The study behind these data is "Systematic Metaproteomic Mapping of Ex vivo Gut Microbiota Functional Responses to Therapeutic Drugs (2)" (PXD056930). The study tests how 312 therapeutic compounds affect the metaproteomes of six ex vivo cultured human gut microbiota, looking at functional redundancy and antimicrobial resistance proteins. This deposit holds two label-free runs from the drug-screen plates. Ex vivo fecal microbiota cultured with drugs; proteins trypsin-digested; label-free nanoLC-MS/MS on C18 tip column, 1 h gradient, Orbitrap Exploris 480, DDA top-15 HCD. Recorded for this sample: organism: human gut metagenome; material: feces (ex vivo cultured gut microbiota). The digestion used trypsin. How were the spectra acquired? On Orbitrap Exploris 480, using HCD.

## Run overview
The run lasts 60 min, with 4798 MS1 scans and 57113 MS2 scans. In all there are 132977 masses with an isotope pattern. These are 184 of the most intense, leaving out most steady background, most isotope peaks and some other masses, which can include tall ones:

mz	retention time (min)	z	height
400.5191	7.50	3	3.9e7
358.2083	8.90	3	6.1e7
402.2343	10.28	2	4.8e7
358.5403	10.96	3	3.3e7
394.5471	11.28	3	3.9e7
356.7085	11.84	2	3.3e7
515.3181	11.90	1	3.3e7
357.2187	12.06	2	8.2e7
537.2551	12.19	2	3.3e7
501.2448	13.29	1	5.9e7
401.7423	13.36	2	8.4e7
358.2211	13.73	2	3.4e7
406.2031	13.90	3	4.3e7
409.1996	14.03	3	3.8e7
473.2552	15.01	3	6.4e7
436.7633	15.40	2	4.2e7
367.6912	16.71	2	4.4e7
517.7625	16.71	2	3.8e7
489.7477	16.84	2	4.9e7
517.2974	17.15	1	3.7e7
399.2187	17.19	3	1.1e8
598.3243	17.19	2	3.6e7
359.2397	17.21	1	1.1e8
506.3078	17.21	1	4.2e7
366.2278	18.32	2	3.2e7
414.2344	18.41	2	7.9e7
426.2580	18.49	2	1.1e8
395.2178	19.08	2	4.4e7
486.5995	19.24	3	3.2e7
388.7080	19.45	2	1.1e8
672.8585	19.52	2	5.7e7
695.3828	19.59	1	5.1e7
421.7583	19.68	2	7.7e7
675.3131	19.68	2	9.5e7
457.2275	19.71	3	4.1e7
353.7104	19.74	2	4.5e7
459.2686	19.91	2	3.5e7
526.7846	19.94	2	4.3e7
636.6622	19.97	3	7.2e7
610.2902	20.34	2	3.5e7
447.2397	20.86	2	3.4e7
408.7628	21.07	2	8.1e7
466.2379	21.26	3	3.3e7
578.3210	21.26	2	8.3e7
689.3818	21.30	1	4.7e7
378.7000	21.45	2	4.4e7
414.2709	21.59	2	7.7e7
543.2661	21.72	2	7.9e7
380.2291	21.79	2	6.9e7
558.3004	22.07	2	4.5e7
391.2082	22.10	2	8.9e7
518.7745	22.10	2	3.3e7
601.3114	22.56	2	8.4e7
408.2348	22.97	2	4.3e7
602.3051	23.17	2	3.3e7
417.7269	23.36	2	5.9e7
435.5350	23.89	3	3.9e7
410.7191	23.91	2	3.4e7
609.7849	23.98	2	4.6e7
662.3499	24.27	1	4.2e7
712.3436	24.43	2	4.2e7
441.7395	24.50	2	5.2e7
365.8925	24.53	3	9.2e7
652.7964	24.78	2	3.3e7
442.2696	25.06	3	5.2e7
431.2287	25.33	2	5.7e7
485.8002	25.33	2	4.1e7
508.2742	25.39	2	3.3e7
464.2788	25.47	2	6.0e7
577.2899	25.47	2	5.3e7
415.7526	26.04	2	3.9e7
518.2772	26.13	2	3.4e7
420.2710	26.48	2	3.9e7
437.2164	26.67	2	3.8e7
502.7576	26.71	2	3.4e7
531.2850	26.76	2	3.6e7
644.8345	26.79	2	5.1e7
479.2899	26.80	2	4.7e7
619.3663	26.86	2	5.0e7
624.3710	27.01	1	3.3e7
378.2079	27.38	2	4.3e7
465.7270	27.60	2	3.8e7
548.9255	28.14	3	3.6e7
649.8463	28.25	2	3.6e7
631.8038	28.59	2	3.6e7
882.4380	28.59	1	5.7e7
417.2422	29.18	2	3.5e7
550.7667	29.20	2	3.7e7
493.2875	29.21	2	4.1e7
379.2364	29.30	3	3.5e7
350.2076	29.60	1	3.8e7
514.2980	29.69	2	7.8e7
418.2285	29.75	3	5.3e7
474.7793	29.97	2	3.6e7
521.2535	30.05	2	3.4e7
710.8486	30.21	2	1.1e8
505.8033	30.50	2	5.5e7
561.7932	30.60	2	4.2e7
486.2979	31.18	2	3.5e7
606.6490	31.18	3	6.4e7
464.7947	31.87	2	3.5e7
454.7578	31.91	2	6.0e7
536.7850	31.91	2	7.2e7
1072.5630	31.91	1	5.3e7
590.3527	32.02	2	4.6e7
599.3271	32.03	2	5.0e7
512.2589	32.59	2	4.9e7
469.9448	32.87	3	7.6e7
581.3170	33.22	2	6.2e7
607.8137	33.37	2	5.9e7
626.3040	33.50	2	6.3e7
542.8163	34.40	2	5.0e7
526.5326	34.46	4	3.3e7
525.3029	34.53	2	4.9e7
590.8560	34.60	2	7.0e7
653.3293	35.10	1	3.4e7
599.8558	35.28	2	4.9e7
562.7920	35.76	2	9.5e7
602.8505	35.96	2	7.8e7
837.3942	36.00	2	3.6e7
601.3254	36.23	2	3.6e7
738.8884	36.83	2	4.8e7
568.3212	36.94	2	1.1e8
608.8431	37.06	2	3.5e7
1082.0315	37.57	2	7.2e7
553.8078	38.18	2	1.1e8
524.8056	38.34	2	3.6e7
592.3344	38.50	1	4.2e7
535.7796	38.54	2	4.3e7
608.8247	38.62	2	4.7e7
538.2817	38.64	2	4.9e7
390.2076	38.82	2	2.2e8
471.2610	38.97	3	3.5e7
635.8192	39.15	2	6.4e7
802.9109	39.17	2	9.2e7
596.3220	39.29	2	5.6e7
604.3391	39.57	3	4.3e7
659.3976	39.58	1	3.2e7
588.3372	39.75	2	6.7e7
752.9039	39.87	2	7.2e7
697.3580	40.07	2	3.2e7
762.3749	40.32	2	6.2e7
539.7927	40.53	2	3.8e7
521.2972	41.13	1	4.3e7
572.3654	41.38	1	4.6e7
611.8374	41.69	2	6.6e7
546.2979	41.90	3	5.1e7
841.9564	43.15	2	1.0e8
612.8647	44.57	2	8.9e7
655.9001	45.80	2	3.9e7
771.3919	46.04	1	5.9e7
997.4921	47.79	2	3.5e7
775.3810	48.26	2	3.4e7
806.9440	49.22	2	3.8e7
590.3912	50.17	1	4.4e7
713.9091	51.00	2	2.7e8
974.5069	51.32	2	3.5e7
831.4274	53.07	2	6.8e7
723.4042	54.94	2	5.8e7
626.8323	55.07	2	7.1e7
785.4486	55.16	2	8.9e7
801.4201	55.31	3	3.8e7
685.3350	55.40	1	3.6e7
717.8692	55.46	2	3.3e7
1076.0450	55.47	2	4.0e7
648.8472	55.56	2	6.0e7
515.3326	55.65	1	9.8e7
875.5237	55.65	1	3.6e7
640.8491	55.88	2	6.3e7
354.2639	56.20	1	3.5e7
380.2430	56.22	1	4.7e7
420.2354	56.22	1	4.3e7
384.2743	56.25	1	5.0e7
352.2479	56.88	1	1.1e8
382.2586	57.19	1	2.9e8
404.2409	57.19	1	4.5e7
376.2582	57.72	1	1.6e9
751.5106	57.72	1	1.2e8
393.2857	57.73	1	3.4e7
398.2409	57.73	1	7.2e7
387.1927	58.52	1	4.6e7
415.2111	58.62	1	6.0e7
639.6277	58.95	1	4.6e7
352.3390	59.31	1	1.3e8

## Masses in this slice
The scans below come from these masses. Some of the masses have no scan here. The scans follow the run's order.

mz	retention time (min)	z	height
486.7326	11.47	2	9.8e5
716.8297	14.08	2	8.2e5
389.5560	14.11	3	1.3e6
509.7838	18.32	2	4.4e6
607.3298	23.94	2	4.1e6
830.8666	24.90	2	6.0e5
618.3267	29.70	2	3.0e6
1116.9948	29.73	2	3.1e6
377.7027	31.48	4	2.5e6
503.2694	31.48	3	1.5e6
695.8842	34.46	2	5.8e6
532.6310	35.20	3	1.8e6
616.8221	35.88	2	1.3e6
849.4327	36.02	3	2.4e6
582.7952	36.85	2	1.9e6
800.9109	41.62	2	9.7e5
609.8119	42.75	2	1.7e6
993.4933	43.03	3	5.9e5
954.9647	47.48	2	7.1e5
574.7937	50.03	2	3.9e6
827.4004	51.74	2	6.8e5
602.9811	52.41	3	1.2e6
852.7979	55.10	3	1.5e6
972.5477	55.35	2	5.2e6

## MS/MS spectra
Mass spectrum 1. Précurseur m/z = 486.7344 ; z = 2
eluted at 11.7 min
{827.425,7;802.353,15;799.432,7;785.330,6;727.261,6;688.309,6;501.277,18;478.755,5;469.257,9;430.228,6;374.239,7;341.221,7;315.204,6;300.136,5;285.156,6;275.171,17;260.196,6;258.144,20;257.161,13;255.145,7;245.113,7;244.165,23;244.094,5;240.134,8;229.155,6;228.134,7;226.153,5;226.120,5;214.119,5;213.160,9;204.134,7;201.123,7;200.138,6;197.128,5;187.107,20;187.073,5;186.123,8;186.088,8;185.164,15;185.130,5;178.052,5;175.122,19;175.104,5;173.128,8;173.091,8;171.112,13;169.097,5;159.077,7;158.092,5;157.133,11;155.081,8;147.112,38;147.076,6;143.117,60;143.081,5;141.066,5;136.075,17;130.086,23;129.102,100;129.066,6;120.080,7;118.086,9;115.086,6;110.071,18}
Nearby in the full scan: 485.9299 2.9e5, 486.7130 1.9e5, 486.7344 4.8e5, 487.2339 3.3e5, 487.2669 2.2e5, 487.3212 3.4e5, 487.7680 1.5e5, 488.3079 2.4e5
Best candidate: GLNEEDAPK (99%)
Annotation: {"y1-H2O": 129.102, "y1-NH3": 130.086, "a2": 143.117, "y1": 147.112, "b2": 171.112, "y2-H2O": 226.153, "y2": 244.165, "a3": 257.161, "b3": 285.156, "y3": 315.204, "y4": 430.228, "y6": 688.309, "y7-NH3": 785.330, "y7": 802.353}

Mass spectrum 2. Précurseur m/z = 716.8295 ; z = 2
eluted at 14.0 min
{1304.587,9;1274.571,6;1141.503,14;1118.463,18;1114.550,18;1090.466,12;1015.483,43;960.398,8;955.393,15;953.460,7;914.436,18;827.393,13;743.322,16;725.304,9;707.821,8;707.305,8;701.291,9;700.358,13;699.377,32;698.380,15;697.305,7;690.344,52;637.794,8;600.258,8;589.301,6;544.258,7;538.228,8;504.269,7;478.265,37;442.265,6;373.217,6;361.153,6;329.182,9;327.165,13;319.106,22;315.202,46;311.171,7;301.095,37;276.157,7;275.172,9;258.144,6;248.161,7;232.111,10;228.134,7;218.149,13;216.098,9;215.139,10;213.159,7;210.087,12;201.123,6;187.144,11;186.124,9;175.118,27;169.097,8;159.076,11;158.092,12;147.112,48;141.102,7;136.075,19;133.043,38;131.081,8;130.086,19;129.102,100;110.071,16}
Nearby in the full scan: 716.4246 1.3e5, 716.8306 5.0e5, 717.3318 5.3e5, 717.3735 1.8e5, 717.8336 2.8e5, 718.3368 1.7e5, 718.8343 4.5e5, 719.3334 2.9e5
Best candidate: KYSYVDENGETK (60%); or KYYDIGESNSEK (5%)
The fragments do not clearly separate these candidates.
Annotation (best match): {"y1-H2O": 129.102, "y1-NH3": 130.086, "imm(Y)": 136.075, "y1": 147.112, "y2": 248.161, "parent-H2O^2": 707.821, "y10": 1141.503, "y11": 1304.587}

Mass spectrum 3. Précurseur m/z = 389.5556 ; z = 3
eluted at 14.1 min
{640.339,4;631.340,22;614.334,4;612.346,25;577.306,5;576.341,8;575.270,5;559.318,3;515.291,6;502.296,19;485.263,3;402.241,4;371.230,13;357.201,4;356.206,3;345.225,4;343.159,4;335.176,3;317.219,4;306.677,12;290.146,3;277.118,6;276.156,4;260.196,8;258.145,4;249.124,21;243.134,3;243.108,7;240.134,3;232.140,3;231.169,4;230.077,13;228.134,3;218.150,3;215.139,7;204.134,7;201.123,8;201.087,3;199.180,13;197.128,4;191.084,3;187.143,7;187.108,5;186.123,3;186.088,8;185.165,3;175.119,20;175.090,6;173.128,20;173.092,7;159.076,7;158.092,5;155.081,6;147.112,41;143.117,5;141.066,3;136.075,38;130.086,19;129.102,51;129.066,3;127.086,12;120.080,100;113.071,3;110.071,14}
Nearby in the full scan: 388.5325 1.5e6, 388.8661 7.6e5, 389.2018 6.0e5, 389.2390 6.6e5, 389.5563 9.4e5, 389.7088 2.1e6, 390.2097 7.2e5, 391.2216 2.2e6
Best candidate: LINDVPPKDR (90%)
Annotation: {"y1-NH3": 158.092, "y1": 175.119, "a2": 199.180, "y2": 290.146, "y5^2": 306.677, "y6^2": 356.206, "y4": 515.291, "y5": 612.346}

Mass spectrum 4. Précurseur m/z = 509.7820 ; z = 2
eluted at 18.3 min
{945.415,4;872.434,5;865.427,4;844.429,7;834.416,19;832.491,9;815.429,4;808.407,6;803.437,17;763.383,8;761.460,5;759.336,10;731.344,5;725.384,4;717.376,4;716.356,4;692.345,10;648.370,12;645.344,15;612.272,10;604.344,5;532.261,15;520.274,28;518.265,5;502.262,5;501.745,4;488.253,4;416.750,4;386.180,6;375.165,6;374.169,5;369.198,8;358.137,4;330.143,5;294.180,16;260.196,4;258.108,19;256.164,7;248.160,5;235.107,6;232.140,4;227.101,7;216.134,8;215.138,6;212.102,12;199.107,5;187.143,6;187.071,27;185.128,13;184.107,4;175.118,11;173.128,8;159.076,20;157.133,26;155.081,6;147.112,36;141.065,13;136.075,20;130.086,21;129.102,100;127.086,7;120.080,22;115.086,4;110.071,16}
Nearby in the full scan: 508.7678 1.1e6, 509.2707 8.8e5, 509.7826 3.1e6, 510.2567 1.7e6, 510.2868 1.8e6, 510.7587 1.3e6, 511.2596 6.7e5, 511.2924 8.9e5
Best candidate: GEALKPEFK (99%)
Annotation: {"imm(F)": 120.080, "y1-H2O": 129.102, "y1-NH3": 130.086, "y1": 147.112, "a2": 159.076, "b2": 187.071, "b3": 258.108, "y2": 294.180, "PEF internal": 374.169, "y7^2": 416.750, "y4-H2O": 502.262, "y4": 520.274, "y5": 648.370, "b7": 725.384, "y6": 761.460, "y7": 832.491}

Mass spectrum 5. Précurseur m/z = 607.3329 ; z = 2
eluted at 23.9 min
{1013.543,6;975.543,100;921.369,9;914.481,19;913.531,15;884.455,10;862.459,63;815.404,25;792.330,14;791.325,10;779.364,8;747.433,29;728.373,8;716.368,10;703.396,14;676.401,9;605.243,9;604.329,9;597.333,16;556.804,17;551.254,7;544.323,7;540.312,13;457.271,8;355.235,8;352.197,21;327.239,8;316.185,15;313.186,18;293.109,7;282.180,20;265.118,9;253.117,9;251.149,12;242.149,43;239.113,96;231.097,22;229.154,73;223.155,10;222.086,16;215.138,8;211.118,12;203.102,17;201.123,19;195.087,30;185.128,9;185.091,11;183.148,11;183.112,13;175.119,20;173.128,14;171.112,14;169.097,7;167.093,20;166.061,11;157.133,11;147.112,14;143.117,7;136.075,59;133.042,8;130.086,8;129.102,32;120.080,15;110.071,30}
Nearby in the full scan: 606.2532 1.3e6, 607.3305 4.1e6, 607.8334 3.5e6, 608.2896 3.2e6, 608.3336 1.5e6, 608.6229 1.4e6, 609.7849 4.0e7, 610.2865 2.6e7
Best candidate: THLDATTVLSR (99%)
Annotation: {"imm(H)": 110.071, "y1": 175.119, "a2": 211.118, "b2": 239.113, "b3": 352.197, "y4-NH3": 457.271, "y10^2": 556.804, "y6": 676.401, "y7": 747.433, "y8": 862.459, "y9": 975.543}

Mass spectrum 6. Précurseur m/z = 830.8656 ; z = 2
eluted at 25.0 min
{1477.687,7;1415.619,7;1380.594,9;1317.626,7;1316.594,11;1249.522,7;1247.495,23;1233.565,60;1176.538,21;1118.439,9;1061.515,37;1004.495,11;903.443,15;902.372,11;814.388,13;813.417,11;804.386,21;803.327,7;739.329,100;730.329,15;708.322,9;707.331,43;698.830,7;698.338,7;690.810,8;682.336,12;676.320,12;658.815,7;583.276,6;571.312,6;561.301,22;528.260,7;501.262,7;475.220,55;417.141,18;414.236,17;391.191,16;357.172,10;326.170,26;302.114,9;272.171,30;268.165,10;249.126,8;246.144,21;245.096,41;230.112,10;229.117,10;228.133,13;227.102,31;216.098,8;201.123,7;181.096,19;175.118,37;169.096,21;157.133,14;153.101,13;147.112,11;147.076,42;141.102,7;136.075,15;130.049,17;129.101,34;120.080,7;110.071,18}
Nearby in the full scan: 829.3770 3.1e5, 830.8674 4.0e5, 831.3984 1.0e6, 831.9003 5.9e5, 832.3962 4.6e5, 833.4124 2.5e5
Best candidate: AHGYVC[Carbamidomethyl]DVTDEPAVQ (99%)
Annotation: {"imm(H)": 110.071, "y1-NH3": 130.049, "imm(Y)": 136.075, "y1": 147.076, "y2-H2O": 228.133, "y2-NH3": 229.117, "y2": 246.144, "y4": 414.236, "b5": 528.260, "b7": 803.327, "b8": 902.372, "b10": 1118.439, "b11": 1247.495}

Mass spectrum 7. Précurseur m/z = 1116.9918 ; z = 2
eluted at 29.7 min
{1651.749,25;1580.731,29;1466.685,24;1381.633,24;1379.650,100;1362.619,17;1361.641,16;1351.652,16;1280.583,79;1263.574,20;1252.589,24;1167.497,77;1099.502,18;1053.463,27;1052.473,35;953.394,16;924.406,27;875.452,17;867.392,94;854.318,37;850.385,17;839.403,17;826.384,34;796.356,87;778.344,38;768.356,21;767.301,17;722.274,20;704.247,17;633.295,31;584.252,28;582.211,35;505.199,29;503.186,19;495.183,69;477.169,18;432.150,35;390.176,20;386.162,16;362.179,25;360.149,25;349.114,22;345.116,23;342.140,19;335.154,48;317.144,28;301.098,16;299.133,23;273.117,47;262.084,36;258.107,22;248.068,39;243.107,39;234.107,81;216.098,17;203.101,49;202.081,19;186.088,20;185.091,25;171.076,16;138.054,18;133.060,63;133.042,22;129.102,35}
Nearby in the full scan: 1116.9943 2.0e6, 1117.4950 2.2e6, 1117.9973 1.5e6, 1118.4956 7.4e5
Best candidate: GANFDKYAGQDIVSNASC[Carbamidomethyl]TTN (99%)
Annotation: {"imm(C(cam))": 133.042, "y1": 133.060, "TT-H2O internal": 185.091, "AN internal": 186.088, "SN internal": 202.081, "TT internal": 203.101, "y2-H2O": 216.098, "y2": 234.107, "b3": 243.107, "SC[Carbamidomethyl] internal": 248.068, "C[Carbamidomethyl]T internal": 262.084, "SNA internal": 273.117, "y3-H2O": 317.144, "y3": 335.154, "SC[Carbamidomethyl]T internal": 349.114, "SNAS internal": 360.149, "a4": 362.179, "b4": 390.176, "y4-H2O": 477.169, "y4": 495.183, "b5": 505.199, "y5": 582.211, "b11^2": 584.252, "b6": 633.295, "y7": 767.301, "b7-H2O": 778.344, "b7": 796.356, "b16^2": 826.384, "a8": 839.403, "y8": 854.318, "b8": 867.392, "b9": 924.406, "y9": 953.394, "b10": 1052.473, "b11": 1167.497, "a12": 1252.589, "b12": 1280.583, "a13": 1351.652, "b13-H2O": 1361.641, "b13-NH3": 1362.619, "b13": 1379.650, "b14": 1466.685, "b15": 1580.731, "b16": 1651.749}

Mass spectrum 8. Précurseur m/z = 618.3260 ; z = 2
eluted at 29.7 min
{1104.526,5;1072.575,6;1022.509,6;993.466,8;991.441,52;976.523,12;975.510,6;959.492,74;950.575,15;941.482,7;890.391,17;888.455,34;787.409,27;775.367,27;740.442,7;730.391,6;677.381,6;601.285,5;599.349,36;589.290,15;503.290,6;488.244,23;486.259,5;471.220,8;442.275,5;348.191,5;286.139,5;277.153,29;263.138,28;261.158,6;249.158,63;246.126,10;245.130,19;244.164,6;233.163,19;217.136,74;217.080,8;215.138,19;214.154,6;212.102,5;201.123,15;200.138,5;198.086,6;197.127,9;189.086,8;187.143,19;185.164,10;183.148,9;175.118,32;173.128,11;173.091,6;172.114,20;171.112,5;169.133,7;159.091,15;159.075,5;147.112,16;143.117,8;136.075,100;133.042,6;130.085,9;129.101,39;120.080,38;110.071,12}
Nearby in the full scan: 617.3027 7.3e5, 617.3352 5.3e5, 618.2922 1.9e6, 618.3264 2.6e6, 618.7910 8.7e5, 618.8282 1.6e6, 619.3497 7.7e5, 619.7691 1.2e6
Best candidate: YLATGMPVVER (99%)
Annotation: {"imm(Y)": 136.075, "y1": 175.118, "a2": 249.158, "b2": 277.153, "b3": 348.191, "b5-H2O": 488.244, "y5": 599.349, "y6": 730.391, "y7": 787.409, "y8": 888.455, "y9-H2O": 941.482, "y9": 959.492, "y10": 1072.575}

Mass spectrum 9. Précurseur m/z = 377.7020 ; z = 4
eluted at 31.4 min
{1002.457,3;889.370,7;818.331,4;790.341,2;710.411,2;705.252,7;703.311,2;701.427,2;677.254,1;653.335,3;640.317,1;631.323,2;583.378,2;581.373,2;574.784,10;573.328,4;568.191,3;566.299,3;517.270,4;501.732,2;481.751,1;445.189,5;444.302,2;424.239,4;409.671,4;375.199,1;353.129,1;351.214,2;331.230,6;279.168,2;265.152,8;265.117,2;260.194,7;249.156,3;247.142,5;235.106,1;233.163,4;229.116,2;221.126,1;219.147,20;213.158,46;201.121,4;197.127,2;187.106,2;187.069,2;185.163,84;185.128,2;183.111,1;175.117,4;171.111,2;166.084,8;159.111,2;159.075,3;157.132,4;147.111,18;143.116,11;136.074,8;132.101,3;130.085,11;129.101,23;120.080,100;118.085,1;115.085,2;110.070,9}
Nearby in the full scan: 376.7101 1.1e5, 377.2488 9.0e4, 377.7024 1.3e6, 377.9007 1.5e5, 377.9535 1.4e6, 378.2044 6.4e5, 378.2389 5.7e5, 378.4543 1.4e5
Best candidate: FVIDADHEHIAIK (99%)
Annotation: {"imm(H)": 110.070, "imm(F)": 120.080, "y1-H2O": 129.101, "y1-NH3": 130.085, "y1": 147.111, "IA-CO internal": 157.132, "DA-CO internal": 159.075, "IA internal": 185.128, "VI-CO internal": 185.163, "DA internal": 187.069, "ID-CO internal": 201.121, "VI internal": 213.158, "a2": 219.147, "ID internal": 229.116, "b2": 247.142, "y2": 260.194, "y3": 331.230, "y7^2": 424.239, "y8^2": 481.751, "y9^2": 517.270, "y10^2": 574.784, "y5": 581.373, "y11^2": 631.323, "y6": 710.411}

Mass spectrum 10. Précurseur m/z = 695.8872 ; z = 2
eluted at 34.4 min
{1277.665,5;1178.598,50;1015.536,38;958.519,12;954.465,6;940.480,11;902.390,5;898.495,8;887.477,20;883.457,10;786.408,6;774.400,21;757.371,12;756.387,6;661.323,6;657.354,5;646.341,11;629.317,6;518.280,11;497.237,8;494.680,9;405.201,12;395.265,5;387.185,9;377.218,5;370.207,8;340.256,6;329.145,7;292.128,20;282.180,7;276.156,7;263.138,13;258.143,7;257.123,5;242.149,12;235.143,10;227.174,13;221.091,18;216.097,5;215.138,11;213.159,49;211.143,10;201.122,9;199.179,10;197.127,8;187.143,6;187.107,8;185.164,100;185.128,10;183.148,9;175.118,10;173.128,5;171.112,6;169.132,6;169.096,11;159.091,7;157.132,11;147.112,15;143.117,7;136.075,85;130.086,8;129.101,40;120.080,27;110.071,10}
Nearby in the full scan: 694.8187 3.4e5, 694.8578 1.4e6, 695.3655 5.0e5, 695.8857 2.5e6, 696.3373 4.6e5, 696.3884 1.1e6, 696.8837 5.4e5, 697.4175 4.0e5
Best candidate: IVYGALQQIEEK (90%)
Annotation: {"y1-H2O": 129.101, "y1-NH3": 130.086, "imm(Y)": 136.075, "y1": 147.112, "AL-CO internal": 157.132, "AL internal": 185.128, "a2": 185.164, "b2": 213.159, "YG internal": 221.091, "VY-CO internal": 235.143, "LQ internal": 242.149, "QQ internal": 257.123, "y2-H2O": 258.143, "VY internal": 263.138, "y2": 276.156, "YGA internal": 292.128, "LQQ internal": 370.207, "y3-H2O": 387.185, "y3": 405.201, "y4": 518.280, "y5-NH3": 629.317, "y5": 646.341, "y6-H2O": 756.387, "y6-NH3": 757.371, "y6": 774.400, "y7": 887.477, "y8": 958.519, "y9": 1015.536, "y10": 1178.598, "y11": 1277.665}

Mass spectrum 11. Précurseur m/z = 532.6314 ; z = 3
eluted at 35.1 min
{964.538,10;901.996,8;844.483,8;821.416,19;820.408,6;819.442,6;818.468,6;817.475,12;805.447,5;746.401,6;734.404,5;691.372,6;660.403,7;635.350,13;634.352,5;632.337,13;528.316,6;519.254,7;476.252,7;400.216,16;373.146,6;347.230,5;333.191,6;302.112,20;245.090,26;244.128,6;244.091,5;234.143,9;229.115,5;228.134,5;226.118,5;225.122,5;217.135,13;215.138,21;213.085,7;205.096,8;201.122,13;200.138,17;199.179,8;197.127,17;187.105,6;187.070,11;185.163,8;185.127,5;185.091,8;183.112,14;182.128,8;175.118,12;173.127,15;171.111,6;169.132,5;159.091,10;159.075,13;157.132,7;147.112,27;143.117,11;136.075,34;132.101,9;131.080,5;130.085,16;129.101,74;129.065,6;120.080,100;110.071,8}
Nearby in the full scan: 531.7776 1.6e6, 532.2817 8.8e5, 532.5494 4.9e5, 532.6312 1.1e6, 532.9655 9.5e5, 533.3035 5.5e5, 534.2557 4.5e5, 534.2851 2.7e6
Best candidate: KFGEGIFGADKVLSK (99%)
Annotation: {"imm(F)": 120.080, "y1-H2O": 129.101, "y1-NH3": 130.085, "y1": 147.112, "y4-NH3^2": 215.138, "y2": 234.143, "GEG internal": 244.091, "b3": 333.191, "y3": 347.230, "b5": 519.254, "b6": 632.337, "y8": 817.475, "y9": 964.538}

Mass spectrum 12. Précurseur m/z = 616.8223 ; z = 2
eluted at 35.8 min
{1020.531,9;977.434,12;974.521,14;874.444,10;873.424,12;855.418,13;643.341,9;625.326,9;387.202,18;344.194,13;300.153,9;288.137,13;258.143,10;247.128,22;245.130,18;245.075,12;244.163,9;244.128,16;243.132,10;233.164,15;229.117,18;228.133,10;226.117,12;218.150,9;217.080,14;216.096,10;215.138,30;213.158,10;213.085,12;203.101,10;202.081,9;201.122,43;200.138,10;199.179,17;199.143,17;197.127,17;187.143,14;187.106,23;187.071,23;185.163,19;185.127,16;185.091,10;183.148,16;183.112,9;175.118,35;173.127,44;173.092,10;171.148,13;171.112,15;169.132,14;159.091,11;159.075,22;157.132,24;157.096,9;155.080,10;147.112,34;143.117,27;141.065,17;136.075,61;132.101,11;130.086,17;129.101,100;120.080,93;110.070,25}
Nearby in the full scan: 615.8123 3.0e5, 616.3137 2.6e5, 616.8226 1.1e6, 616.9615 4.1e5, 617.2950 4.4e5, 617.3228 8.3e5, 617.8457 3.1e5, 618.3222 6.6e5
Best candidate: none found

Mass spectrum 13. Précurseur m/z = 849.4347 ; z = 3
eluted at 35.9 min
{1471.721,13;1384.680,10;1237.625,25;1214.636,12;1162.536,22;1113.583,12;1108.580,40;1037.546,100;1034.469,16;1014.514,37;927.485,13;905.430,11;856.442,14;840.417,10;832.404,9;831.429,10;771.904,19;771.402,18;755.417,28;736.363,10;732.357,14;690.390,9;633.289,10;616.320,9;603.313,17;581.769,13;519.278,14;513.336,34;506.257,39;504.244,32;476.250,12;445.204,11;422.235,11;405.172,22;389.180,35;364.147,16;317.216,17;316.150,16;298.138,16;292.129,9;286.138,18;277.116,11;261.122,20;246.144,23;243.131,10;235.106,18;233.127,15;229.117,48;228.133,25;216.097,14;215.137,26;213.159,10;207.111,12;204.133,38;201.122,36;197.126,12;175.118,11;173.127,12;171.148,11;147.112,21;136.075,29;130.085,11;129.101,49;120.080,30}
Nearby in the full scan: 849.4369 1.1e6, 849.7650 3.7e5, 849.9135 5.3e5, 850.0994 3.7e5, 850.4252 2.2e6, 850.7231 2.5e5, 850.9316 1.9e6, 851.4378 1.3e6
Best candidate: VGDNYDKIEQVATVSANNDPVIGK (99%)
Annotation: {"a2": 129.101, "y1-NH3": 130.085, "imm(Y)": 136.075, "y1": 147.112, "y2": 204.133, "y3": 317.216, "y5": 513.336, "b10^2": 581.769, "y8": 856.442, "b8": 905.430, "y9": 927.485, "y10": 1014.514, "b9": 1034.469, "y11": 1113.583, "b10": 1162.536, "y12": 1214.636}

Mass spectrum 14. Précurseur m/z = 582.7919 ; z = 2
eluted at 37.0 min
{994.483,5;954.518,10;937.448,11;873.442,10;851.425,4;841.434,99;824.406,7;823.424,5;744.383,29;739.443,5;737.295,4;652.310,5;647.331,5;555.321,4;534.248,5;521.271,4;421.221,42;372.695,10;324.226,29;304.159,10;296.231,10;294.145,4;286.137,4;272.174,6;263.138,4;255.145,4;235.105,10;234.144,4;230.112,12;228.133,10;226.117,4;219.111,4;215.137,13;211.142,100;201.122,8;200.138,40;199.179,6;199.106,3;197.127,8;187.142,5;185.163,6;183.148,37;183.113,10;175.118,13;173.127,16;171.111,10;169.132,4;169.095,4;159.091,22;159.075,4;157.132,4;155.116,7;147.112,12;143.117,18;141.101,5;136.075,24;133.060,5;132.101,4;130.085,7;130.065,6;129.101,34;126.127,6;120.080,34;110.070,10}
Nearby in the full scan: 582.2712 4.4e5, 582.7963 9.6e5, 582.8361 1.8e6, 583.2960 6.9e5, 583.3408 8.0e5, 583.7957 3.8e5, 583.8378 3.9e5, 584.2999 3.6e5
Best candidate: NLGDIMNLM[Oxidation]K (90%)
Annotation: {"y1-H2O": 129.101, "y1-NH3": 130.085, "y1": 147.112, "a2": 200.138, "b2": 228.133, "y2": 294.145, "y4": 521.271, "y5": 652.310, "y8-CH4SO": 873.442, "y8": 937.448}

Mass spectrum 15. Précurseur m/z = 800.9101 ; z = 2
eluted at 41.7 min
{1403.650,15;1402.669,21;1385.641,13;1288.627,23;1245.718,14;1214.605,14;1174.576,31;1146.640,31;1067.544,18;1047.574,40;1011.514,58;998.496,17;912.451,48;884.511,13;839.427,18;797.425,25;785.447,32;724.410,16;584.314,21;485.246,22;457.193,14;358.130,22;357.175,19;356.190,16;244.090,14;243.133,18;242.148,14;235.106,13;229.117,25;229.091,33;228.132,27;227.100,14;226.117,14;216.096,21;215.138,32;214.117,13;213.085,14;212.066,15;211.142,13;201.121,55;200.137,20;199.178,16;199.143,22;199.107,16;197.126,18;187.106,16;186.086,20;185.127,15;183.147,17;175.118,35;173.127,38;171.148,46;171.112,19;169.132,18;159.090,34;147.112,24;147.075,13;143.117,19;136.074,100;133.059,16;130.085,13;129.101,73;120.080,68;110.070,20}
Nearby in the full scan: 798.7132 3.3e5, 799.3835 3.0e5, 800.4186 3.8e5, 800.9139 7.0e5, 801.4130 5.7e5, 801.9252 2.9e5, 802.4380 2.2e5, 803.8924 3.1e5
Best candidate: VVNNYVDNVVYFR (99%)
Annotation: {"imm(F)": 120.080, "imm(Y)": 136.074, "a2": 171.148, "y1": 175.118, "b2": 199.143, "y3": 485.246, "y4": 584.314, "y6": 797.425, "y7": 912.451, "y8": 1011.514, "y9": 1174.576, "y10": 1288.627, "y11-NH3": 1385.641, "y11": 1402.669}

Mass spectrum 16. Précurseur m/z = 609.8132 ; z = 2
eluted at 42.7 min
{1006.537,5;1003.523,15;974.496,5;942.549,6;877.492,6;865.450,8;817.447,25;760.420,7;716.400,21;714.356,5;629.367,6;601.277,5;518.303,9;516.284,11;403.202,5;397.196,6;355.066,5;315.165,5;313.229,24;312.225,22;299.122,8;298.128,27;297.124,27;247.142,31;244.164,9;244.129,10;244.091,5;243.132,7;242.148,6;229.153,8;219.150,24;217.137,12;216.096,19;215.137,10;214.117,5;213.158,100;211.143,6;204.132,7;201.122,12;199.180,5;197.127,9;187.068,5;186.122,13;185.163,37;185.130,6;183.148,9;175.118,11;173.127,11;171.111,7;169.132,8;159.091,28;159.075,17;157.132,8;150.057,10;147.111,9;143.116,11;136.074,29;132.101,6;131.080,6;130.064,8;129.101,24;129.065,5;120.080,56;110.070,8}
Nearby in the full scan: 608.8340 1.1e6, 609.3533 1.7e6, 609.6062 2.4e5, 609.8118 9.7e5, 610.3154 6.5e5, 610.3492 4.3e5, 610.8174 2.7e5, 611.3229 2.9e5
Best candidate: TNWTSLLNGGR (99%)
Annotation: {"imm(W)": 159.091, "y1": 175.118, "b2": 216.096, "y4": 403.202, "y5": 516.284, "y6": 629.367, "y7": 716.400, "y8": 817.447, "y9": 1003.523}

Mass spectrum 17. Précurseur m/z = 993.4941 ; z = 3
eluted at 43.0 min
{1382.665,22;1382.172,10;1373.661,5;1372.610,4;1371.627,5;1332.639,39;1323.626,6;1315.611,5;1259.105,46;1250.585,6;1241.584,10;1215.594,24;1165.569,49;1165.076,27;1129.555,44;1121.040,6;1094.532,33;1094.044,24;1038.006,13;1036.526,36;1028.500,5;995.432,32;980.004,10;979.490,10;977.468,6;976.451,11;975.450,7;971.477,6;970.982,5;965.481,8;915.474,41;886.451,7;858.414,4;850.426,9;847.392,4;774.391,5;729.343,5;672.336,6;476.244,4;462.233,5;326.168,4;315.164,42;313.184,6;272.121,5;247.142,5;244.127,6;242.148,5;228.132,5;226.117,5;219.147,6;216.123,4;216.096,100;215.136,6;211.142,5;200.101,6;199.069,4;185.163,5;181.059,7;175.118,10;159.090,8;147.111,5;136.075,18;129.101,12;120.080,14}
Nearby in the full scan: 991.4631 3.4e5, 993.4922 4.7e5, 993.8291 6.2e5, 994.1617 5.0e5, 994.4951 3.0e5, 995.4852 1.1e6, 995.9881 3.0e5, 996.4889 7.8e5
Best candidate: SQVFSTAADNQPSVEVNVLQGEREFAR (90%)
Annotation: {"imm(F)": 120.080, "y1": 175.118, "b2-NH3": 199.069, "b2": 216.096, "VF-CO internal": 219.147, "QP internal": 226.117, "QV internal": 228.132, "LQ internal": 242.148, "TAA internal": 244.127, "VF internal": 247.142, "VNV internal": 313.184, "b3": 315.164, "b4": 462.233, "y7-NH3": 847.392, "y16^2": 915.474, "y17-NH3^2": 970.982, "y17-NH3^2 M+1": 971.477, "y8-NH3": 975.450, "y17^2": 979.490, "y18^2": 1036.526, "y19^2": 1094.044, "y20-NH3^2": 1121.040, "y20^2": 1129.555, "y21^2": 1165.076, "y21^2 M+1": 1165.569, "y22^2": 1215.594, "y23-NH3^2": 1250.585, "y23^2": 1259.105, "y24-H2O^2": 1323.626, "y24^2": 1332.639, "y25-NH3^2": 1373.661, "y25^2": 1382.172, "y25^2 M+1": 1382.665}

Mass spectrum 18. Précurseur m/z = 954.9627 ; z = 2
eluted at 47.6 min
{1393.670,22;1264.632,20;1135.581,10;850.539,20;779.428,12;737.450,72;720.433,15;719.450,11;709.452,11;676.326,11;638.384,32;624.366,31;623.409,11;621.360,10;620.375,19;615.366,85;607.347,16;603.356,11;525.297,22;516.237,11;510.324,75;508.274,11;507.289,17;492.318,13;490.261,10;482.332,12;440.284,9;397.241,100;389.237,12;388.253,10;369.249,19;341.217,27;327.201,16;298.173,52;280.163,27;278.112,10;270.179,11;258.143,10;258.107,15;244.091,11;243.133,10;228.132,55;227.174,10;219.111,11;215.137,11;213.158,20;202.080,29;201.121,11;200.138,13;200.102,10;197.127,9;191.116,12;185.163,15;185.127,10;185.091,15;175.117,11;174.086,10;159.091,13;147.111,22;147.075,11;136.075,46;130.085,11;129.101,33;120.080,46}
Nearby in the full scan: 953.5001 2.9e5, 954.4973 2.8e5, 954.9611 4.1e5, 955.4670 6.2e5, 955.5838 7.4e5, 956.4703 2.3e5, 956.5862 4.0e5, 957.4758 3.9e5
Best candidate: NSSNLEENELNYLLEK (90%)
Annotation: {"y1-H2O": 129.101, "y1-NH3": 130.085, "imm(Y)": 136.075, "y1": 147.111, "a2": 174.086, "b2": 202.080, "y2-H2O": 258.143, "y3": 389.237, "b5": 516.237, "y6": 779.428, "y9": 1135.581, "y10": 1264.632, "y11": 1393.670}

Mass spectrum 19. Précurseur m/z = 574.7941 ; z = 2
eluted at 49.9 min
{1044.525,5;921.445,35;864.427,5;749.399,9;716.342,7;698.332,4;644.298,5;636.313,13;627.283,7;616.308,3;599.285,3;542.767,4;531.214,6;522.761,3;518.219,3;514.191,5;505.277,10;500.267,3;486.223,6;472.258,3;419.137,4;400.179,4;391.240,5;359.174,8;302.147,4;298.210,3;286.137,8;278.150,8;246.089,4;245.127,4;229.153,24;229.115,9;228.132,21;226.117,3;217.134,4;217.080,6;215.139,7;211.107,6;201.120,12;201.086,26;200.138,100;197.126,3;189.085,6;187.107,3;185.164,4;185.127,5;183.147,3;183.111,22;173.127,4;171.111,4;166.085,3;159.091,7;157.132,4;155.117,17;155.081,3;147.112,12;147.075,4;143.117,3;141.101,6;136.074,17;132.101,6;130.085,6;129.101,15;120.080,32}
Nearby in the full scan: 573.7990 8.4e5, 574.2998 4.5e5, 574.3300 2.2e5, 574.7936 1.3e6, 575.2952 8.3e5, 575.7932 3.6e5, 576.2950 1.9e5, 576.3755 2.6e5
Relative to scan 14, this peptide measures about 16.00 Da lighter. Recurring here: scan 14's b2 and y1. Moved by the same mass: scan 14's y2 to 278.150, y4 to 505.277, y5 to 636.313, y8 to 921.445.
Best candidate: NLGDIMNLMK (99%)
Annotation: {"y1-H2O": 129.101, "y1-NH3": 130.085, "LG-CO internal": 143.117, "y1": 147.112, "LG internal": 171.111, "a2": 200.138, "DI-CO internal": 201.120, "b2-NH3": 211.107, "b2": 228.132, "DI internal": 229.115, "MN internal": 246.089, "y2": 278.150, "LGD internal": 286.137, "IMN internal": 359.174, "b4": 400.179, "IMNL internal": 472.258, "y4": 505.277, "a6": 616.308, "y5": 636.313, "b6": 644.298, "y6": 749.399, "y7": 864.427, "y8": 921.445}

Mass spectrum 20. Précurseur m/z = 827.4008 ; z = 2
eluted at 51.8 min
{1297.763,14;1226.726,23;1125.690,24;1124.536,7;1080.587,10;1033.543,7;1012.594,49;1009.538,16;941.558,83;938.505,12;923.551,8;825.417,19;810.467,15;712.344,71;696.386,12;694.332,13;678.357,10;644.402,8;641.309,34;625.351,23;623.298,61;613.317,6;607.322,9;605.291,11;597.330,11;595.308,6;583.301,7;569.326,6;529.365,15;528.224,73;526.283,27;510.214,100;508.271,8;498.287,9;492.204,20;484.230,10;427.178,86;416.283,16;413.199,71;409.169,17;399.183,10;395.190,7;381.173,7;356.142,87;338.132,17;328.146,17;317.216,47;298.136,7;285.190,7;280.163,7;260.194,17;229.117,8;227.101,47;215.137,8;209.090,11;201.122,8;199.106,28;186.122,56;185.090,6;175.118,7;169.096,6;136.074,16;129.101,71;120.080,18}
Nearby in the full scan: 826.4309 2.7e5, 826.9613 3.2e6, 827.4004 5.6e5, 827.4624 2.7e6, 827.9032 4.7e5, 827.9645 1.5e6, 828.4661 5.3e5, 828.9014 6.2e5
Best candidate: GGTGGDEAAIFAGDLFR (90%)
Annotation: {"imm(F)": 120.080, "y1": 175.118, "y5": 607.322, "y6": 678.357, "y7": 825.417, "y8": 938.505, "y9": 1009.538, "y10": 1080.587}

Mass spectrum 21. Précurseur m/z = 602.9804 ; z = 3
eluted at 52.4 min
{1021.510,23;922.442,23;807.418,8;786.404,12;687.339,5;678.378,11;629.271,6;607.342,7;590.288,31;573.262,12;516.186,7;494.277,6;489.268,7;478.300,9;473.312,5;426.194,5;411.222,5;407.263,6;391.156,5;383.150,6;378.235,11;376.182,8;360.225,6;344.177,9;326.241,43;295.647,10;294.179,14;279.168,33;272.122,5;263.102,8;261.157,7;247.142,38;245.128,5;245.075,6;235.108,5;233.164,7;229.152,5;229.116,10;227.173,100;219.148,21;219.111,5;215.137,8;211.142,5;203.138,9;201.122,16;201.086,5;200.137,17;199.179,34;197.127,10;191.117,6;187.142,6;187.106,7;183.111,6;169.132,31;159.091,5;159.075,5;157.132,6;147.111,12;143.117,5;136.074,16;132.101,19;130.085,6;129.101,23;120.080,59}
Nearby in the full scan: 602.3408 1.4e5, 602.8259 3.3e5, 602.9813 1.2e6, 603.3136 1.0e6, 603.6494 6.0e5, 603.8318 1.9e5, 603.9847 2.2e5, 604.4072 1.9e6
Best candidate: AKDFQPVVDEAEALFK (99%)
Annotation: {"imm(F)": 120.080, "y1-H2O": 129.101, "y1-NH3": 130.085, "y1": 147.111, "b2-NH3": 183.111, "b2": 200.137, "AEA internal": 272.122, "y2": 294.179, "b5^2": 295.647, "b6^2": 344.177, "DFQ internal": 391.156, "y3": 407.263, "PVVD internal": 411.222, "y4": 478.300, "b5-NH3": 573.262, "b5": 590.288, "y5": 607.342, "y6": 678.378, "b6": 687.339, "b7": 786.404, "y7": 807.418, "y8": 922.442, "y9": 1021.510}

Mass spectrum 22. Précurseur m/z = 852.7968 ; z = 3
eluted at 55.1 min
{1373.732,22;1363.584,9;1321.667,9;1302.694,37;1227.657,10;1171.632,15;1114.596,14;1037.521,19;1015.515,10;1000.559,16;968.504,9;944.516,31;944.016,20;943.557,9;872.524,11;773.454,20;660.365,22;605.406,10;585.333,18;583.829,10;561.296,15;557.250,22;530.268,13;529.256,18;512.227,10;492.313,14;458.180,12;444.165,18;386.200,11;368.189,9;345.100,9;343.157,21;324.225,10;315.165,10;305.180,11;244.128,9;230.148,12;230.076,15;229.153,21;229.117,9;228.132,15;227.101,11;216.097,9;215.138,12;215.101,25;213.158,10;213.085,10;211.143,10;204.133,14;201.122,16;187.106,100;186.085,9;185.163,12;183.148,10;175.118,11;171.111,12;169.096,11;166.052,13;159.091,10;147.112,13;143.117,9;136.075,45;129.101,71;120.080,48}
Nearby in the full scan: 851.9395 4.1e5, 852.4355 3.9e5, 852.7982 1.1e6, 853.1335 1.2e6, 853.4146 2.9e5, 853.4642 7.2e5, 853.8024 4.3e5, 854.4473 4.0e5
Best candidate: DVDGGLIGGASLKAPDFAVIVNAATKG (99%)
Annotation: {"imm(F)": 120.080, "GL-CO internal": 143.117, "AP internal": 169.096, "GL internal": 171.111, "VI-CO internal": 185.163, "NA internal": 186.085, "a2": 187.106, "SL internal": 201.122, "y2": 204.133, "PD internal": 213.085, "VI internal": 213.158, "b2": 215.101, "GAS internal": 216.097, "GGL internal": 228.132, "DGG internal": 230.076, "TK internal": 230.148, "AAT internal": 244.128, "y3": 305.180, "DGGL internal": 343.157, "b5": 444.165, "a6": 529.256, "b6": 557.250, "y6": 561.296, "y7": 660.365, "y8": 773.454, "y9": 872.524, "y10": 943.557, "y20^2": 944.016, "y20^2 M+1": 944.516, "y21^2": 1000.559, "b12-H2O": 1037.521, "y25^2": 1171.632, "y13": 1302.694, "y14": 1373.732}

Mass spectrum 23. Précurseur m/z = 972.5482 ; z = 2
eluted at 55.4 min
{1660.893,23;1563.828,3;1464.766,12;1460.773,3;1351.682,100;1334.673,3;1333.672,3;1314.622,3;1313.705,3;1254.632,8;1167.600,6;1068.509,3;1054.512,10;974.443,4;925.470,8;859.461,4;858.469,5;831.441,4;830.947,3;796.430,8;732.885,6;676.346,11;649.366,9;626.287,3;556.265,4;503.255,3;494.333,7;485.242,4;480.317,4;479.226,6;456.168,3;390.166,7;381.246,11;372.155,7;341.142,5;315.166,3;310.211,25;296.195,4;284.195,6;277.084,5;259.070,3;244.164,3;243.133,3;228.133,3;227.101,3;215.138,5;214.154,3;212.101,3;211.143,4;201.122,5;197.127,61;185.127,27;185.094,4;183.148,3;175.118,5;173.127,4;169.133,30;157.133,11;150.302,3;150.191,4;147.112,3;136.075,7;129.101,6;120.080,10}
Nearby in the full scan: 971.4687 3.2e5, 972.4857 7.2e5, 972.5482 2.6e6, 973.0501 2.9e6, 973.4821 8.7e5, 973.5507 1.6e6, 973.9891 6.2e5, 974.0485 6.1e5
Best candidate: ALVPVLPSLEEFPYTIR (50%); or ALVPVLPSIEEFPYTIR (50%)
These differ only by I and L, which have the same mass.
Annotation (best match): {"imm(F)": 120.080, "imm(Y)": 136.075, "a2": 157.133, "VP-CO internal": 169.133, "SL-CO internal": 173.127, "y1": 175.118, "LP-CO internal": 183.148, "b2": 185.127, "VP internal": 197.127, "SL internal": 201.122, "LP internal": 211.143, "TI internal": 215.138, "LE internal": 243.133, "b3": 284.195, "VPV internal": 296.195, "LVP internal": 310.211, "b4": 381.246, "b5": 480.317, "y5": 649.366, "y11^2": 676.346, "y12^2": 732.885, "y6": 796.430, "y14^2": 830.947, "y14^2 M+1": 831.441, "y7": 925.470, "y8": 1054.512, "y9": 1167.600, "y10": 1254.632, "y11-H2O": 1333.672, "y11-H2O M+1": 1334.673, "y11": 1351.682, "y12": 1464.766, "y13": 1563.828, "y14": 1660.893}

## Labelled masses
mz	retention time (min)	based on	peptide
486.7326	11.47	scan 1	GLNEEDAPK
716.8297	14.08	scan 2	KYSYVDENGETK (uncertain)
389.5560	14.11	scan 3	LINDVPPKDR
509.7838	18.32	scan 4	GEALKPEFK
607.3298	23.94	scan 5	THLDATTVLSR
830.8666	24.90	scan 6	AHGYVC[Carbamidomethyl]DVTDEPAVQ
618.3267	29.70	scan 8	YLATGMPVVER
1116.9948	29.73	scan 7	GANFDKYAGQDIVSNASC[Carbamidomethyl]TTN
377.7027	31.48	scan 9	FVIDADHEHIAIK
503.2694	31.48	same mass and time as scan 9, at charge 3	FVIDADHEHIAIK
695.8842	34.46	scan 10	IVYGALQQIEEK
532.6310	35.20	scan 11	KFGEGIFGADKVLSK
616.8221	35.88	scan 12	not assigned
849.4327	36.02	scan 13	VGDNYDKIEQVATVSANNDPVIGK
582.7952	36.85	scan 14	NLGDIMNLM[Oxidation]K
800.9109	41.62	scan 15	VVNNYVDNVVYFR
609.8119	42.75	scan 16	TNWTSLLNGGR
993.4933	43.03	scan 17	SQVFSTAADNQPSVEVNVLQGEREFAR
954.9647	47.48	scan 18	NSSNLEENELNYLLEK
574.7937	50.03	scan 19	NLGDIMNLMK
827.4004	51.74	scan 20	GGTGGDEAAIFAGDLFR
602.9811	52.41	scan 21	AKDFQPVVDEAEALFK
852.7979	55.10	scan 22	DVDGGLIGGASLKAPDFAVIVNAATKG
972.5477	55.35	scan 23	ALVPVLPSLEEFPYTIR (I or L uncertain)